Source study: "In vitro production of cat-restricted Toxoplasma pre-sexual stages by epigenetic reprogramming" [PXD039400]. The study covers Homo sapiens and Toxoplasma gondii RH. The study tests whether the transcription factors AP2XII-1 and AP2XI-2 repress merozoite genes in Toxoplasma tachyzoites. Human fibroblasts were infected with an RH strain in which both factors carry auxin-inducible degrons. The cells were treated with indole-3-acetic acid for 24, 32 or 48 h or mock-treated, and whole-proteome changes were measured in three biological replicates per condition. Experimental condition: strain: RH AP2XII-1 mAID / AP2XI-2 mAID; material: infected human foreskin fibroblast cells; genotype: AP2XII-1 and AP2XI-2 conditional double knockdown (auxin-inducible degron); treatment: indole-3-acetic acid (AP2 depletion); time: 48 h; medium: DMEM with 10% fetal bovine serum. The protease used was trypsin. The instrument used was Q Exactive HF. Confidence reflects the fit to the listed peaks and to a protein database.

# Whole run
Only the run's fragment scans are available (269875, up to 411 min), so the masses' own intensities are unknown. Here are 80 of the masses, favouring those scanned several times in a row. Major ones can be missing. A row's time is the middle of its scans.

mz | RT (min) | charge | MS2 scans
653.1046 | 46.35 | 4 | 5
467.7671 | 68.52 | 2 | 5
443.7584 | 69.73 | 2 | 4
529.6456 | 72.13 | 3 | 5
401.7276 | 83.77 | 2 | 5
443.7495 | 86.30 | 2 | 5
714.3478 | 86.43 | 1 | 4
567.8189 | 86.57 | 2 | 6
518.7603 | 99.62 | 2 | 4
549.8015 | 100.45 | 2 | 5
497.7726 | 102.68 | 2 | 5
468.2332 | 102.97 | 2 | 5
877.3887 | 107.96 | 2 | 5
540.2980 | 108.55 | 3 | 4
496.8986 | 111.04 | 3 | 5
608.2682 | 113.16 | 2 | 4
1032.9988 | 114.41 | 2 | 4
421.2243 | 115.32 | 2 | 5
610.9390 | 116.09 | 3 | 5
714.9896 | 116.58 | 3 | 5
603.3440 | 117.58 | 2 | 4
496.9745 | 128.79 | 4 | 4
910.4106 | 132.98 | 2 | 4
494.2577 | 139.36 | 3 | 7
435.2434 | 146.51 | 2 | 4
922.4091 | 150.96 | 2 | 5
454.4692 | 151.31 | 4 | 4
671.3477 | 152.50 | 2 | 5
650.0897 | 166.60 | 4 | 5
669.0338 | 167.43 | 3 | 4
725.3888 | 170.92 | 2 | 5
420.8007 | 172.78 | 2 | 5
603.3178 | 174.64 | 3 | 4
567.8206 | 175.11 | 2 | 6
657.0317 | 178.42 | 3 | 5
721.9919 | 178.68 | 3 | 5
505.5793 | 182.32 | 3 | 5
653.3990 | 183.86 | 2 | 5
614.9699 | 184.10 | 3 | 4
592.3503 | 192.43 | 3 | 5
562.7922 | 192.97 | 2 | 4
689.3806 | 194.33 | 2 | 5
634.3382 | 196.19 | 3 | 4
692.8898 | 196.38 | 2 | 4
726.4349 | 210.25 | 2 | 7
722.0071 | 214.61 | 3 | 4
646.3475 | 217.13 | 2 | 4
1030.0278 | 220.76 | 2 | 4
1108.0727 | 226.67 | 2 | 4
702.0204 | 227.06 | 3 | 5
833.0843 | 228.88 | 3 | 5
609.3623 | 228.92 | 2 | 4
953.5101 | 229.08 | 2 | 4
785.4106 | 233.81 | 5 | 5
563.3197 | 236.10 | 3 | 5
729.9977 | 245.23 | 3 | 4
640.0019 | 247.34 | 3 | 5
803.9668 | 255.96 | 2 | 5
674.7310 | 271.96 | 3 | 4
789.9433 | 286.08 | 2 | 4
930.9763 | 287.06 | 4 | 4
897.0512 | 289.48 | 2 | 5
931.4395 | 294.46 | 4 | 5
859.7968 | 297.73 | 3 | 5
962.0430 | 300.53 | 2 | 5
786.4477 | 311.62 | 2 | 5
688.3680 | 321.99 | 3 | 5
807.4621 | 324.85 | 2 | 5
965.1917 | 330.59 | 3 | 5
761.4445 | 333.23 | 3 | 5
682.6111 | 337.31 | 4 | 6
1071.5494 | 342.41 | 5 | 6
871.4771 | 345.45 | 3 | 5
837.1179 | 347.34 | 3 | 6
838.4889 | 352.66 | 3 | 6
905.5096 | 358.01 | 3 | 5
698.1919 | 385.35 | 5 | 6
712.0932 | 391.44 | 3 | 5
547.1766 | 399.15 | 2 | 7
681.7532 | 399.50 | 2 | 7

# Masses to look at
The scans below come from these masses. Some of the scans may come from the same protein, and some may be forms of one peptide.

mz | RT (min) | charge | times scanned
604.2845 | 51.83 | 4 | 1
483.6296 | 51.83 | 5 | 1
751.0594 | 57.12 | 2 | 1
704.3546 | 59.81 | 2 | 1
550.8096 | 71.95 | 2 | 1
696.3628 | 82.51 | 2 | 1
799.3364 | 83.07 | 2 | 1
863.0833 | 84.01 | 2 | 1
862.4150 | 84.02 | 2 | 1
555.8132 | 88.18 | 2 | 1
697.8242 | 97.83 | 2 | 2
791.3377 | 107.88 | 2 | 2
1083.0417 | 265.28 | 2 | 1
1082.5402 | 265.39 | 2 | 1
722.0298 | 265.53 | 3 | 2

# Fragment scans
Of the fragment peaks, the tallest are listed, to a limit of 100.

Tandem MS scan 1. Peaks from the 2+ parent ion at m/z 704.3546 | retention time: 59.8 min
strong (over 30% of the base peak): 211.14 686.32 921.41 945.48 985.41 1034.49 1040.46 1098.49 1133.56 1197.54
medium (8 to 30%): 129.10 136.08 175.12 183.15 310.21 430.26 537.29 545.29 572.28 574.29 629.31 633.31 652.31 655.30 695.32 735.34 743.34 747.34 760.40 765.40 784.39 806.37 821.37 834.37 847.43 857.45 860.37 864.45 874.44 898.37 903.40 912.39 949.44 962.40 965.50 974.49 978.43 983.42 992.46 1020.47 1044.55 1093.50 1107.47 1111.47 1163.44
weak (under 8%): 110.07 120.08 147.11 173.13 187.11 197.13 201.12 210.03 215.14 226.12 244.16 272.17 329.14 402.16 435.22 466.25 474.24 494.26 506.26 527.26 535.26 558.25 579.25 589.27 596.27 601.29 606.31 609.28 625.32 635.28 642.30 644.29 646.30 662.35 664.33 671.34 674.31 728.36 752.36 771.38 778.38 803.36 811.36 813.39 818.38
Best hit: PLVLSSSDDM[+15.9949]TVK
Certainty: 0.99
Source protein: Beta'-coat protein (TGRH88_042220, A0A7J6JZN0, Toxoplasma gondii)
Annotation: y1-H2O 129.10 | y1 147.11 | a2 183.15 | b2 211.14 | b3 310.21 | y4 494.26 | y5-CH4SO 545.29 | y5 609.28 | y7 811.36 | y8 898.37 | y9-CH4SO 921.41 | y9 985.41 | y10-CH4SO 1034.49 | y10 1098.49 | y11-CH4SO 1133.56 | y11 1197.54

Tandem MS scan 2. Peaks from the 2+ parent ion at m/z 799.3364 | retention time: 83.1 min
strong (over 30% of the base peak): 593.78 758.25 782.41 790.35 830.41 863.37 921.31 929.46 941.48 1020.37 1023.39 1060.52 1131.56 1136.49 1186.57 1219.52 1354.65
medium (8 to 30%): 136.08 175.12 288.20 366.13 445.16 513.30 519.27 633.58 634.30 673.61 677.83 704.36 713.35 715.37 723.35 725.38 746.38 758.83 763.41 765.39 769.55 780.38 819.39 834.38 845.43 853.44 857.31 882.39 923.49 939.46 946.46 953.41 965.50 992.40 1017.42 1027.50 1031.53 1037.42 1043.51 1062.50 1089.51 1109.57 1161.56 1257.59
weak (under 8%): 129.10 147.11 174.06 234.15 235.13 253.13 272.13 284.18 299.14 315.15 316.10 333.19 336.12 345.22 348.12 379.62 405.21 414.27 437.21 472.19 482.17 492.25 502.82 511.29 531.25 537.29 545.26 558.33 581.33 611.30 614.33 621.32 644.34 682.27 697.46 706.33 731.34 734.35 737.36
Best hit: QWM[+15.9949]IC[+57.0215]GGDDC[+57.0215]ALR
Certainty: 0.99
Source protein: Beta'-coat protein (TGRH88_042220, A0A7J6JZN0, Toxoplasma gondii)
Annotation: y1 175.12 | y2 288.20 | b2 315.15 | b3-NH3 445.16 | y4 519.27 | y5 634.30 | y8 863.37 | y9 1023.39 | y10 1136.49 | y11-CH4SO 1219.52

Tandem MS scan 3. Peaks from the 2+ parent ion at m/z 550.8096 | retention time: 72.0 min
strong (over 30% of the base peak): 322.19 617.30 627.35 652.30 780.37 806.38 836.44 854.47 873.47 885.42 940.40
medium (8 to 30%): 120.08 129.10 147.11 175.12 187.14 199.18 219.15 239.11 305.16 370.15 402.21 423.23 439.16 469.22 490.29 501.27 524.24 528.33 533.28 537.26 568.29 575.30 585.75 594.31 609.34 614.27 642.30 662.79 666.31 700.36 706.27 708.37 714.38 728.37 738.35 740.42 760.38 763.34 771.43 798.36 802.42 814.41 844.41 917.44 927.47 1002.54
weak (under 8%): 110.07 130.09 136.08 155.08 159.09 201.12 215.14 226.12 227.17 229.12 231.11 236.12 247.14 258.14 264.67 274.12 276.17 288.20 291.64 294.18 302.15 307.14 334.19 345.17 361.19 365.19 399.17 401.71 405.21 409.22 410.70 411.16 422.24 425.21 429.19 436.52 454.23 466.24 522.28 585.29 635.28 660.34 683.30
Best hit: VFNIHTLEK
Certainty: 0.99
Source protein: Beta'-coat protein (TGRH88_042220, A0A7J6JZN0, Toxoplasma gondii)
Annotation: imm H 110.07 | imm F 120.08 | y1-H2O 129.10 | y1-NH3 130.09 | y1 147.11 | a2 219.15 | b2 247.14 | y2-H2O 258.14 | b3 361.19 | int. NIH 365.19 | int. NIHT 466.24 | y4 490.29 | y8++ 501.27 | y5-H2O 609.34 | y5 627.35 | y6 740.42 | y7 854.47

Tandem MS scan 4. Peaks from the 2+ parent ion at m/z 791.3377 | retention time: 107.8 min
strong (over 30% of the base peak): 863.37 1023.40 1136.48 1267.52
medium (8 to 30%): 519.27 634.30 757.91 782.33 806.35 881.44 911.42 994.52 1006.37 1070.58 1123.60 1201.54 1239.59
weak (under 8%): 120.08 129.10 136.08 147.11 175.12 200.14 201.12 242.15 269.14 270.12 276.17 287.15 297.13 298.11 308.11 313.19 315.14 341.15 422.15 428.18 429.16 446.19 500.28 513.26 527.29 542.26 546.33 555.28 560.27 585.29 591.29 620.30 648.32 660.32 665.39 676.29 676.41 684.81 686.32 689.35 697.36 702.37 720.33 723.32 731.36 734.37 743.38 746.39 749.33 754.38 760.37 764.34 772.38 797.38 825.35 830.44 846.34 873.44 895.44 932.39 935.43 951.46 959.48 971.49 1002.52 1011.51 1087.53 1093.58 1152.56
Compared with scan 2, this peptide measures about 16.00 Da lighter. Shared peaks include scan 2's b2, y1, y4, y5, y8, y9 and y10.
Best hit: QWMIC[+57.0215]GGDDC[+57.0215]ALR
Certainty: 0.99
Source protein: Beta'-coat protein (TGRH88_042220, A0A7J6JZN0, Toxoplasma gondii)
Annotation: y1 175.12 | a2 287.15 | b2-H2O 297.13 | b2 315.14 | b3-H2O 428.18 | b3-NH3 429.16 | b3 446.19 | y4 519.27 | y5 634.30 | y6 749.33 | p-H2O++ 782.33 | y7 806.35 | y8-NH3 846.34 | y8 863.37 | y9-NH3 1006.37 | y9 1023.40 | y10 1136.48 | y11 1267.52

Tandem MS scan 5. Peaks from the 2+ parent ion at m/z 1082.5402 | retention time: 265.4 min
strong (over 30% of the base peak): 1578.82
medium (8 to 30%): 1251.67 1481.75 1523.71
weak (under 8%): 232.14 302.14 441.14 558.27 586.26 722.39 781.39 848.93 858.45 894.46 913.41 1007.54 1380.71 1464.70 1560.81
Best hit: SVDFHPTEPFLLSALYDGR
Certainty: 0.99
Source protein: Beta'-coat protein (TGRH88_042220, A0A7J6JZN0, Toxoplasma gondii)
Annotation: y2 232.14 | b3 302.14 | a5 558.27 | b5 586.26 | y7 781.39 | y15++ 858.45 | y8 894.46 | b8 913.41 | y9 1007.54 | y11 1251.67 | y12 1380.71 | y13 1481.75 | y14-H2O 1560.81 | y14 1578.82

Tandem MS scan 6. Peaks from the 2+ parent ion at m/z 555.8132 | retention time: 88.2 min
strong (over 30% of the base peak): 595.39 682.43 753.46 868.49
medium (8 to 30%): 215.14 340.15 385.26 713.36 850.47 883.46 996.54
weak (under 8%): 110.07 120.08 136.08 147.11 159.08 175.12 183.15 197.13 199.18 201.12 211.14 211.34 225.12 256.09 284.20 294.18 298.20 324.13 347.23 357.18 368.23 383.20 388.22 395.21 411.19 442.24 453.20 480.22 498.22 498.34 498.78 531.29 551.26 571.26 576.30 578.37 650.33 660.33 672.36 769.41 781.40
Best hit: EIDASPLPLR
Certainty: 0.99
Source protein: Beta'-coat protein (TGRH88_042220, A0A7J6JZN0, Toxoplasma gondii)
Annotation: y1 175.12 | int. PL-CO 183.15 | int. PL 211.14 | a2 215.14 | b2-H2O 225.12 | y5++ 298.20 | b3-H2O 340.15 | y3-NH3 368.23 | y3 385.26 | b4-H2O 411.19 | b5-H2O 498.22 | y4 498.34 | y5-NH3 578.37 | y5 595.39 | y6 682.43 | y7 753.46 | y8 868.49

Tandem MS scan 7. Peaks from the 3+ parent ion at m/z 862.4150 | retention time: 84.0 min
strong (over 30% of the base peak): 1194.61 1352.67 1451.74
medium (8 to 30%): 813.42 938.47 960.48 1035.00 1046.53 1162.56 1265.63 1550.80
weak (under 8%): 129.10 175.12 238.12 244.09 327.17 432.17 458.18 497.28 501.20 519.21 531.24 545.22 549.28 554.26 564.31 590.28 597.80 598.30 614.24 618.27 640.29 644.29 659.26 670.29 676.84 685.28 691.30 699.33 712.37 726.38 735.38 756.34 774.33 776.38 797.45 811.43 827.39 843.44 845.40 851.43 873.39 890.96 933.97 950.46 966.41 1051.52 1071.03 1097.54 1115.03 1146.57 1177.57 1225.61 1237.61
Best hit: SSSPSASDSSAAVVSAPHFTLTGHER
Certainty: 0.99
Source protein: Beta'-coat protein (TGRH88_042220, A0A7J6JZN0, Toxoplasma gondii)
Annotation: y1 175.12 | b3-H2O 244.09 | int. PSASD 458.18 | y9++ 549.28 | y10++ 597.80 | y12++ 676.84 | y6 712.37 | y13++ 726.38 | y15++ 811.43 | y7 813.42 | y18++ 933.97 | y8 960.48 | y20++ 1035.00 | y9 1097.54 | y23++ 1162.56 | y10-NH3 1177.57 | y10 1194.61 | y11 1265.63 | y12 1352.67 | y13 1451.74 | y14 1550.80

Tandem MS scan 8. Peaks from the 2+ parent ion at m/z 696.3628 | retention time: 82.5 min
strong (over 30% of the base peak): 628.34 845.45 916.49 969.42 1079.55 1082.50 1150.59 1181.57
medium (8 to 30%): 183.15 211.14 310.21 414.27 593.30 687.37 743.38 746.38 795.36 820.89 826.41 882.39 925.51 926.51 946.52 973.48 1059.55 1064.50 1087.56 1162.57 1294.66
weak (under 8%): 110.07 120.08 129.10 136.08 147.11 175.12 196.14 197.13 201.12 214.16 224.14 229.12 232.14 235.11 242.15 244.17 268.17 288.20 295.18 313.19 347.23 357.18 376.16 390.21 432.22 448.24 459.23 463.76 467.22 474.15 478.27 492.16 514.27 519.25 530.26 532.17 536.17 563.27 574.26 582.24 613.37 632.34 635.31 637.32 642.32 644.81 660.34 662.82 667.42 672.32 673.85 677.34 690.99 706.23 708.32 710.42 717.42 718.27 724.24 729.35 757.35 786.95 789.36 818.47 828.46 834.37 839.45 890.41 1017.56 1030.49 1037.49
Against scan 1, this peptide measures about 15.98 Da lighter. The peaks in common include scan 1's b2, b3 and y1. Shifted by that mass: scan 1's y4 to 478.27, y5 to 593.30, y8 to 882.39, y9 to 969.42, y10 to 1082.50.
Best hit: PLVLSSSDDMTVK
Certainty: 0.99
Source protein: Beta'-coat protein (TGRH88_042220, A0A7J6JZN0, Toxoplasma gondii)
Annotation: y1-H2O 129.10 | y1 147.11 | a2 183.15 | b2 211.14 | b3 310.21 | y3 347.23 | y4 478.27 | y5 593.30 | y6 708.32 | y7 795.36 | y8 882.39 | y9 969.42 | y10-H2O 1064.50 | y10 1082.50 | y11 1181.57 | y12 1294.66
Probable second peptide in the scan: QIAYAVNLESAGR (2+, m/z 696.37): y1 175.12 | y2 232.14 | b2 242.15 | b3 313.19 | y4 390.21 | y5 519.25 | y6 632.34 | y7 746.38 | y8 845.45 | y9 916.49 | y10 1079.55 | y11 1150.59

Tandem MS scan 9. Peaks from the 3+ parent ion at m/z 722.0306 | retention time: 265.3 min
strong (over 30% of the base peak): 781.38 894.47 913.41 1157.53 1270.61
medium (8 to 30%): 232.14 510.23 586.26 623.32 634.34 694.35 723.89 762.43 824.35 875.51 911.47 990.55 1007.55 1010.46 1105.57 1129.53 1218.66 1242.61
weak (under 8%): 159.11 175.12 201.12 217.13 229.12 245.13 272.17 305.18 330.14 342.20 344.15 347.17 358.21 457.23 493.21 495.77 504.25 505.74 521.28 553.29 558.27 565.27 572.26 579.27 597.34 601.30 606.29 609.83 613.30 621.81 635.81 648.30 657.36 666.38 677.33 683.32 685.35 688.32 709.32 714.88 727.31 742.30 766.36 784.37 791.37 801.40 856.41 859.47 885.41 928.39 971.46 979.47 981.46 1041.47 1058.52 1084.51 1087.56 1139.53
The same neutral mass as scan 5, at another charge and at about the same time. The peaks in common include that scan's b5, b8, y2, y7, y8 and y9.
Best hit: SVDFHPTEPFLLSALYDGR
Certainty: 0.99
Source protein: Beta'-coat protein (TGRH88_042220, A0A7J6JZN0, Toxoplasma gondii)
Annotation: a2 159.11 | y1 175.12 | int. LS 201.12 | int. PF-CO 217.13 | y2 232.14 | int. PF 245.13 | y3-NH3 330.14 | y3 347.17 | int. PFL 358.21 | y4-NH3 493.21 | b9++ 505.74 | y4 510.23 | a5 558.27 | b10++ 579.27 | b5 586.26 | y5-NH3 606.29 | y5 623.32 | b11++ 635.81 | y6-NH3 677.33 | b6 683.32 | y6 694.35 | b7-H2O 766.36 | y7 781.38 | b7 784.37 | a8 885.41 | y8 894.47 | b8 913.41 | y9 1007.55 | b9 1010.46 | a10 1129.53 | b10-H2O 1139.53 | b10 1157.53 | a11 1242.61 | b11 1270.61

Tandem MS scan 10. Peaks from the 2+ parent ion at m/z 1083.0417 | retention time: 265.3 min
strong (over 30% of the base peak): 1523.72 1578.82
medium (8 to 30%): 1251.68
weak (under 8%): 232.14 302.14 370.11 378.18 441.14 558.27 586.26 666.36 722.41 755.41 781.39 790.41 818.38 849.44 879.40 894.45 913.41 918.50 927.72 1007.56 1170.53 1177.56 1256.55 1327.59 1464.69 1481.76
Best hit: SVDFHPTEPFLLSALYDGR as its M+1 isotope
Certainty: 0.90
Source protein: Beta'-coat protein (TGRH88_042220, A0A7J6JZN0, Toxoplasma gondii)
Annotation: y2 232.14 | b3 302.14 | a5 558.27 | b5 586.26 | y7 781.39 | y15-H2O++ 849.44 | b8 913.41 | y9 1007.56 | y11 1251.68 | y13 1481.76 | y14 1578.82

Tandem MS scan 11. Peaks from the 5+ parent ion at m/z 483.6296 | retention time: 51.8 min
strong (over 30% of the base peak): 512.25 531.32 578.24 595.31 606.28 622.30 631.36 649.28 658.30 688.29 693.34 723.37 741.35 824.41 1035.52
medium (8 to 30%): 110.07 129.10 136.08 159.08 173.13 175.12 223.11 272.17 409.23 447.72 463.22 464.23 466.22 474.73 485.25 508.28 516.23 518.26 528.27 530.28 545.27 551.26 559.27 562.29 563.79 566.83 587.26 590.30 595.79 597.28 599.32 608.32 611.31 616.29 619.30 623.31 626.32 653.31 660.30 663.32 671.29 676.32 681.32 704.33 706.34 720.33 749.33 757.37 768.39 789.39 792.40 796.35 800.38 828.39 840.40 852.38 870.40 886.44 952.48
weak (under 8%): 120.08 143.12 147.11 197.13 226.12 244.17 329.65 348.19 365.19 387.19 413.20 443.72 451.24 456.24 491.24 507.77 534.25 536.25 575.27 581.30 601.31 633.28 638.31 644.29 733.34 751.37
Best hit: VASYEQHTHYVM[+15.9949]QTQWHPR
Certainty: 0.99
Source protein: Beta'-coat protein (TGRH88_042220, A0A7J6JZN0, Toxoplasma gondii)
Annotation: imm H 110.07 | imm Y 136.08 | a2 143.12 | y1 175.12 | y2 272.17 | y3 409.23 | y4 595.31 | y14+++ 622.30 | b6-H2O 660.30 | y5-NH3 706.34 | y5 723.37 | y11-NH3++ 741.35 | y12++ 800.38 | y6 824.41 | y7 952.48 | y8-CH4SO 1035.52

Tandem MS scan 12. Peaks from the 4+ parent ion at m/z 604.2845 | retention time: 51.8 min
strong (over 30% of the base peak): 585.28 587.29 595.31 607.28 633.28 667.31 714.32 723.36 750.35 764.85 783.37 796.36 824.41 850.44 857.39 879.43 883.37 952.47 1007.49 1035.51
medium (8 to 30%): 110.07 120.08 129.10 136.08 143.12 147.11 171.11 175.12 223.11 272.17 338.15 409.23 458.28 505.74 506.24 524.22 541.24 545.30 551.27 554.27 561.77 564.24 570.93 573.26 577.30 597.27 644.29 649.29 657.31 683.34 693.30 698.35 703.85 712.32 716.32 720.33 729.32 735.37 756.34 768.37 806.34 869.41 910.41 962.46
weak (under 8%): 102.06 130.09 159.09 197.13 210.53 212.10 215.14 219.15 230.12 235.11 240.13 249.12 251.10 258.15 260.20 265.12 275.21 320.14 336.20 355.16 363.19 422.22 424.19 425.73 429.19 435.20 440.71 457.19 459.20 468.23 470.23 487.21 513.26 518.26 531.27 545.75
The same neutral mass as scan 11, at another charge and at about the same time. Shared peaks include scan 11's y1, y2, y3, y4, y5, y6 and y7.
Best hit: VASYEQHTHYVM[+15.9949]QTQWHPR
Certainty: 0.99
Source protein: Beta'-coat protein (TGRH88_042220, A0A7J6JZN0, Toxoplasma gondii)
Annotation: imm E 102.06 | imm H 110.07 | imm Y 136.08 | a2 143.12 | imm W 159.09 | b2 171.11 | y1 175.12 | b3-H2O 240.13 | b3 258.15 | y2 272.17 | y3 409.23 | y7-NH3++ 468.23 | y4-H2O 577.30 | y4 595.31 | b15+++ 607.28 | y5 723.36 | y6 824.41 | b15++ 910.41 | y7 952.47 | y8-CH4SO 1035.51

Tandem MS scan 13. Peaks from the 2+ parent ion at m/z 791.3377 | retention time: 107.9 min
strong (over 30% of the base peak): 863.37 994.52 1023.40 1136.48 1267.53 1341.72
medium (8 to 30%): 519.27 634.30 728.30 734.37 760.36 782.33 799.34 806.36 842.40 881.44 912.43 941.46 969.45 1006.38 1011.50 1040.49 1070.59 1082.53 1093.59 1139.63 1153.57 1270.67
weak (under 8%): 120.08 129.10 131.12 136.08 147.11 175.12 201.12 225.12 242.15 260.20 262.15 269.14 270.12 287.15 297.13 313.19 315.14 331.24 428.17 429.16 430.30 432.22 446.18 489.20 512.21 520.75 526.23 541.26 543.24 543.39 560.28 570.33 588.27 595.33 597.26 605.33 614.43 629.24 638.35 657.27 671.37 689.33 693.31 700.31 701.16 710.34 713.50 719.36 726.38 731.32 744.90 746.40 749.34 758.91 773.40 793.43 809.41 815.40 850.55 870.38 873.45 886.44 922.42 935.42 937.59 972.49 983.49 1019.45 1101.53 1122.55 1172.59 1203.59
Same precursor as scan 4 and at about the same time. Recurring here: scan 4's y4, y5, y6, y7, y8, y9, y10 and y11.
Best hit: QWMIC[+57.0215]GGDDC[+57.0215]ALR
Certainty: 0.99
Source protein: Beta'-coat protein (TGRH88_042220, A0A7J6JZN0, Toxoplasma gondii)
Annotation: y1 175.12 | a2 287.15 | b2-H2O 297.13 | b2 315.14 | b3-H2O 428.17 | b3-NH3 429.16 | b3 446.18 | y9++ 512.21 | y4 519.27 | b4-H2O 541.26 | y5 634.30 | y6-H2O 731.32 | y6 749.34 | p-H2O++ 782.33 | y7 806.36 | y8 863.37 | y9-NH3 1006.38 | y9 1023.40 | y10 1136.48 | y11 1267.53
Probable second peptide in the scan: LQAMDSSHVALVALK (2+, m/z 791.94): y1 147.11 | b2 242.15 | y2 260.20 | b3 313.19 | y3 331.24 | y4 430.30 | y5 543.39 | y6 614.43 | y7 713.50 | y8 850.55 | b8 870.38 | y9 937.59 | b9 969.45 | b10 1040.49 | b11 1153.57 | y13 1341.72

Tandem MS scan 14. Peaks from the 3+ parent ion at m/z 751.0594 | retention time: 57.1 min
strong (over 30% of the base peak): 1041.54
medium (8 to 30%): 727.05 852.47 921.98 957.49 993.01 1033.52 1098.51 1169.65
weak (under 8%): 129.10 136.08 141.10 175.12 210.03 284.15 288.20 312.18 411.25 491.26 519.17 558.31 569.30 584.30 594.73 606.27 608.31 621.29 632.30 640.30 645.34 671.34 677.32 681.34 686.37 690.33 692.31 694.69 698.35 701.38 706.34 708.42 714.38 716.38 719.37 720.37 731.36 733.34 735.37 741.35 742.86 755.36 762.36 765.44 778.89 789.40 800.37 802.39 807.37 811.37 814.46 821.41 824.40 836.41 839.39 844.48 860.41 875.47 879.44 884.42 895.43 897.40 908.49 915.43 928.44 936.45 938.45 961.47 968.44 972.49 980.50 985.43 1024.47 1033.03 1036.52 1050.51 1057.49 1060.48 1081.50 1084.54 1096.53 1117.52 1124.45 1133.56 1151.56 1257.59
Best hit: HISVHAAKPLVLSSSDDM[+15.9949]TVK
Certainty: 0.25
Not ruled out: anything else (0.75)
Source protein: Beta'-coat protein (TGRH88_042220, A0A7J6JZN0, Toxoplasma gondii), if the peptide is right
Annotation: y1-H2O 129.10 | b6 645.34 | b7 716.38 | b8 844.48 | y18++ 957.49 | y9 985.43 | y10 1098.51 | y11-CH4SO 1133.56

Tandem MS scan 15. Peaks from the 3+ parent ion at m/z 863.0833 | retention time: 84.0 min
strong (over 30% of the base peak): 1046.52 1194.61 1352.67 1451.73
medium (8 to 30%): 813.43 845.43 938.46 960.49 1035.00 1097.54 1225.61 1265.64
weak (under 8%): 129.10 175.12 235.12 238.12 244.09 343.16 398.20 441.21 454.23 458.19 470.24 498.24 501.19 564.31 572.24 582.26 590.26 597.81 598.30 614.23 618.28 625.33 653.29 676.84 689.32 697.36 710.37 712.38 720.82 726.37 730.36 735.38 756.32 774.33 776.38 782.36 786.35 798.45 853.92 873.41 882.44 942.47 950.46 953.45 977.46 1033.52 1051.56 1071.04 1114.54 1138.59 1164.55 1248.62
Best hit: SSSPSASDSSAAVVSAPHFTLTGHER as its M+2 isotope
Certainty: 0.90
Source protein: Beta'-coat protein (TGRH88_042220, A0A7J6JZN0, Toxoplasma gondii)
Annotation: y1 175.12 | int. PH 235.12 | b3-H2O 244.09 | int. SPSA 343.16 | y7-H2O++ 398.20 | y3 441.21 | int. PSASD 458.19 | y4 498.24 | y5-NH3 582.26 | y10++ 597.81 | y10++ 13C 598.30 | y12++ 676.84 | int. PHFTLT 697.36 | y6 712.38 | y13++ 726.37 | y7 813.43 | y8-H2O 942.47 | y8 960.49 | y20++ 1035.00 | y9 1097.54 | y10 1194.61 | y11-NH3 1248.62 | y11 1265.64 | y12 1352.67 | y13 1451.73

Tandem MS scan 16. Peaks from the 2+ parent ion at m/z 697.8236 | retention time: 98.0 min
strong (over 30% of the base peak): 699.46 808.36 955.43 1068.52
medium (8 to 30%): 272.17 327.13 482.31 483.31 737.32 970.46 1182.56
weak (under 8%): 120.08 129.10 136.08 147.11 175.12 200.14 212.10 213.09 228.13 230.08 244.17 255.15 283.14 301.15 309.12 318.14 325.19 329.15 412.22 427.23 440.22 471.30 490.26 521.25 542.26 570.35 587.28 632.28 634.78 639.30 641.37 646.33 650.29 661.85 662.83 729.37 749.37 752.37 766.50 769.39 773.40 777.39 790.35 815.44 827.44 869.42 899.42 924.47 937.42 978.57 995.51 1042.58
Best hit: DPNLFASC[+57.0215]SLDR
Certainty: 0.99
Source protein: Beta'-coat protein (TGRH88_042220, A0A7J6JZN0, Toxoplasma gondii)
Annotation: imm F 120.08 | y1 175.12 | int. NL-CO 200.14 | int. PN 212.10 | b2 213.09 | int. NL 228.13 | b3-H2O 309.12 | int. PNL 325.19 | b3 327.13 | a4 412.22 | b4 440.22 | y4 490.26 | b5 587.28 | y5-H2O 632.28 | y5 650.29 | y6 737.32 | y7-H2O 790.35 | y7 808.36 | y8-H2O 937.42 | y8 955.43 | y9 1068.52 | y10 1182.56

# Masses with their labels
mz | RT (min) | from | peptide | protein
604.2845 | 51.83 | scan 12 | VASYEQHTHYVM[+15.9949]QTQWHPR | Beta'-coat protein (A0A7J6JZN0)
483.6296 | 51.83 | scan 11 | VASYEQHTHYVM[+15.9949]QTQWHPR | Beta'-coat protein (A0A7J6JZN0)
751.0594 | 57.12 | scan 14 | HISVHAAKPLVLSSSDDM[+15.9949]TVK (only a guess) | Beta'-coat protein (A0A7J6JZN0), if the peptide is right
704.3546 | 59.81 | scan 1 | PLVLSSSDDM[+15.9949]TVK | Beta'-coat protein (A0A7J6JZN0)
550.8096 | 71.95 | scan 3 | VFNIHTLEK | Beta'-coat protein (A0A7J6JZN0)
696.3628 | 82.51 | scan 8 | PLVLSSSDDMTVK | Beta'-coat protein (A0A7J6JZN0)
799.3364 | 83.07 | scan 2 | QWM[+15.9949]IC[+57.0215]GGDDC[+57.0215]ALR | Beta'-coat protein (A0A7J6JZN0)
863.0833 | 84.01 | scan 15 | SSSPSASDSSAAVVSAPHFTLTGHER as its M+2 isotope | Beta'-coat protein (A0A7J6JZN0)
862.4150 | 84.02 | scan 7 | SSSPSASDSSAAVVSAPHFTLTGHER | Beta'-coat protein (A0A7J6JZN0)
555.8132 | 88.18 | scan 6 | EIDASPLPLR | Beta'-coat protein (A0A7J6JZN0)
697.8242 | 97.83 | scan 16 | DPNLFASC[+57.0215]SLDR | Beta'-coat protein (A0A7J6JZN0)
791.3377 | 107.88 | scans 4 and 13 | QWMIC[+57.0215]GGDDC[+57.0215]ALR | Beta'-coat protein (A0A7J6JZN0)
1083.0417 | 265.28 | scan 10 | SVDFHPTEPFLLSALYDGR as its M+1 isotope | Beta'-coat protein (A0A7J6JZN0)
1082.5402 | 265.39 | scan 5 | SVDFHPTEPFLLSALYDGR | Beta'-coat protein (A0A7J6JZN0)
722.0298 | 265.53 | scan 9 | SVDFHPTEPFLLSALYDGR | Beta'-coat protein (A0A7J6JZN0)

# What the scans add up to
- Scans 1, 2, 3, 4, 5, 6, 7, 8, 9, 10, 11, 12, 13, 15 and 16: 8 peptides of Beta'-coat protein (TGRH88_042220, A0A7J6JZN0, Toxoplasma gondii). These scans cover residues 20-38, 52-61, 70-91, 113-125, 136-166 and 177-202 of its 1256 residues. Scan 14 may belong here too.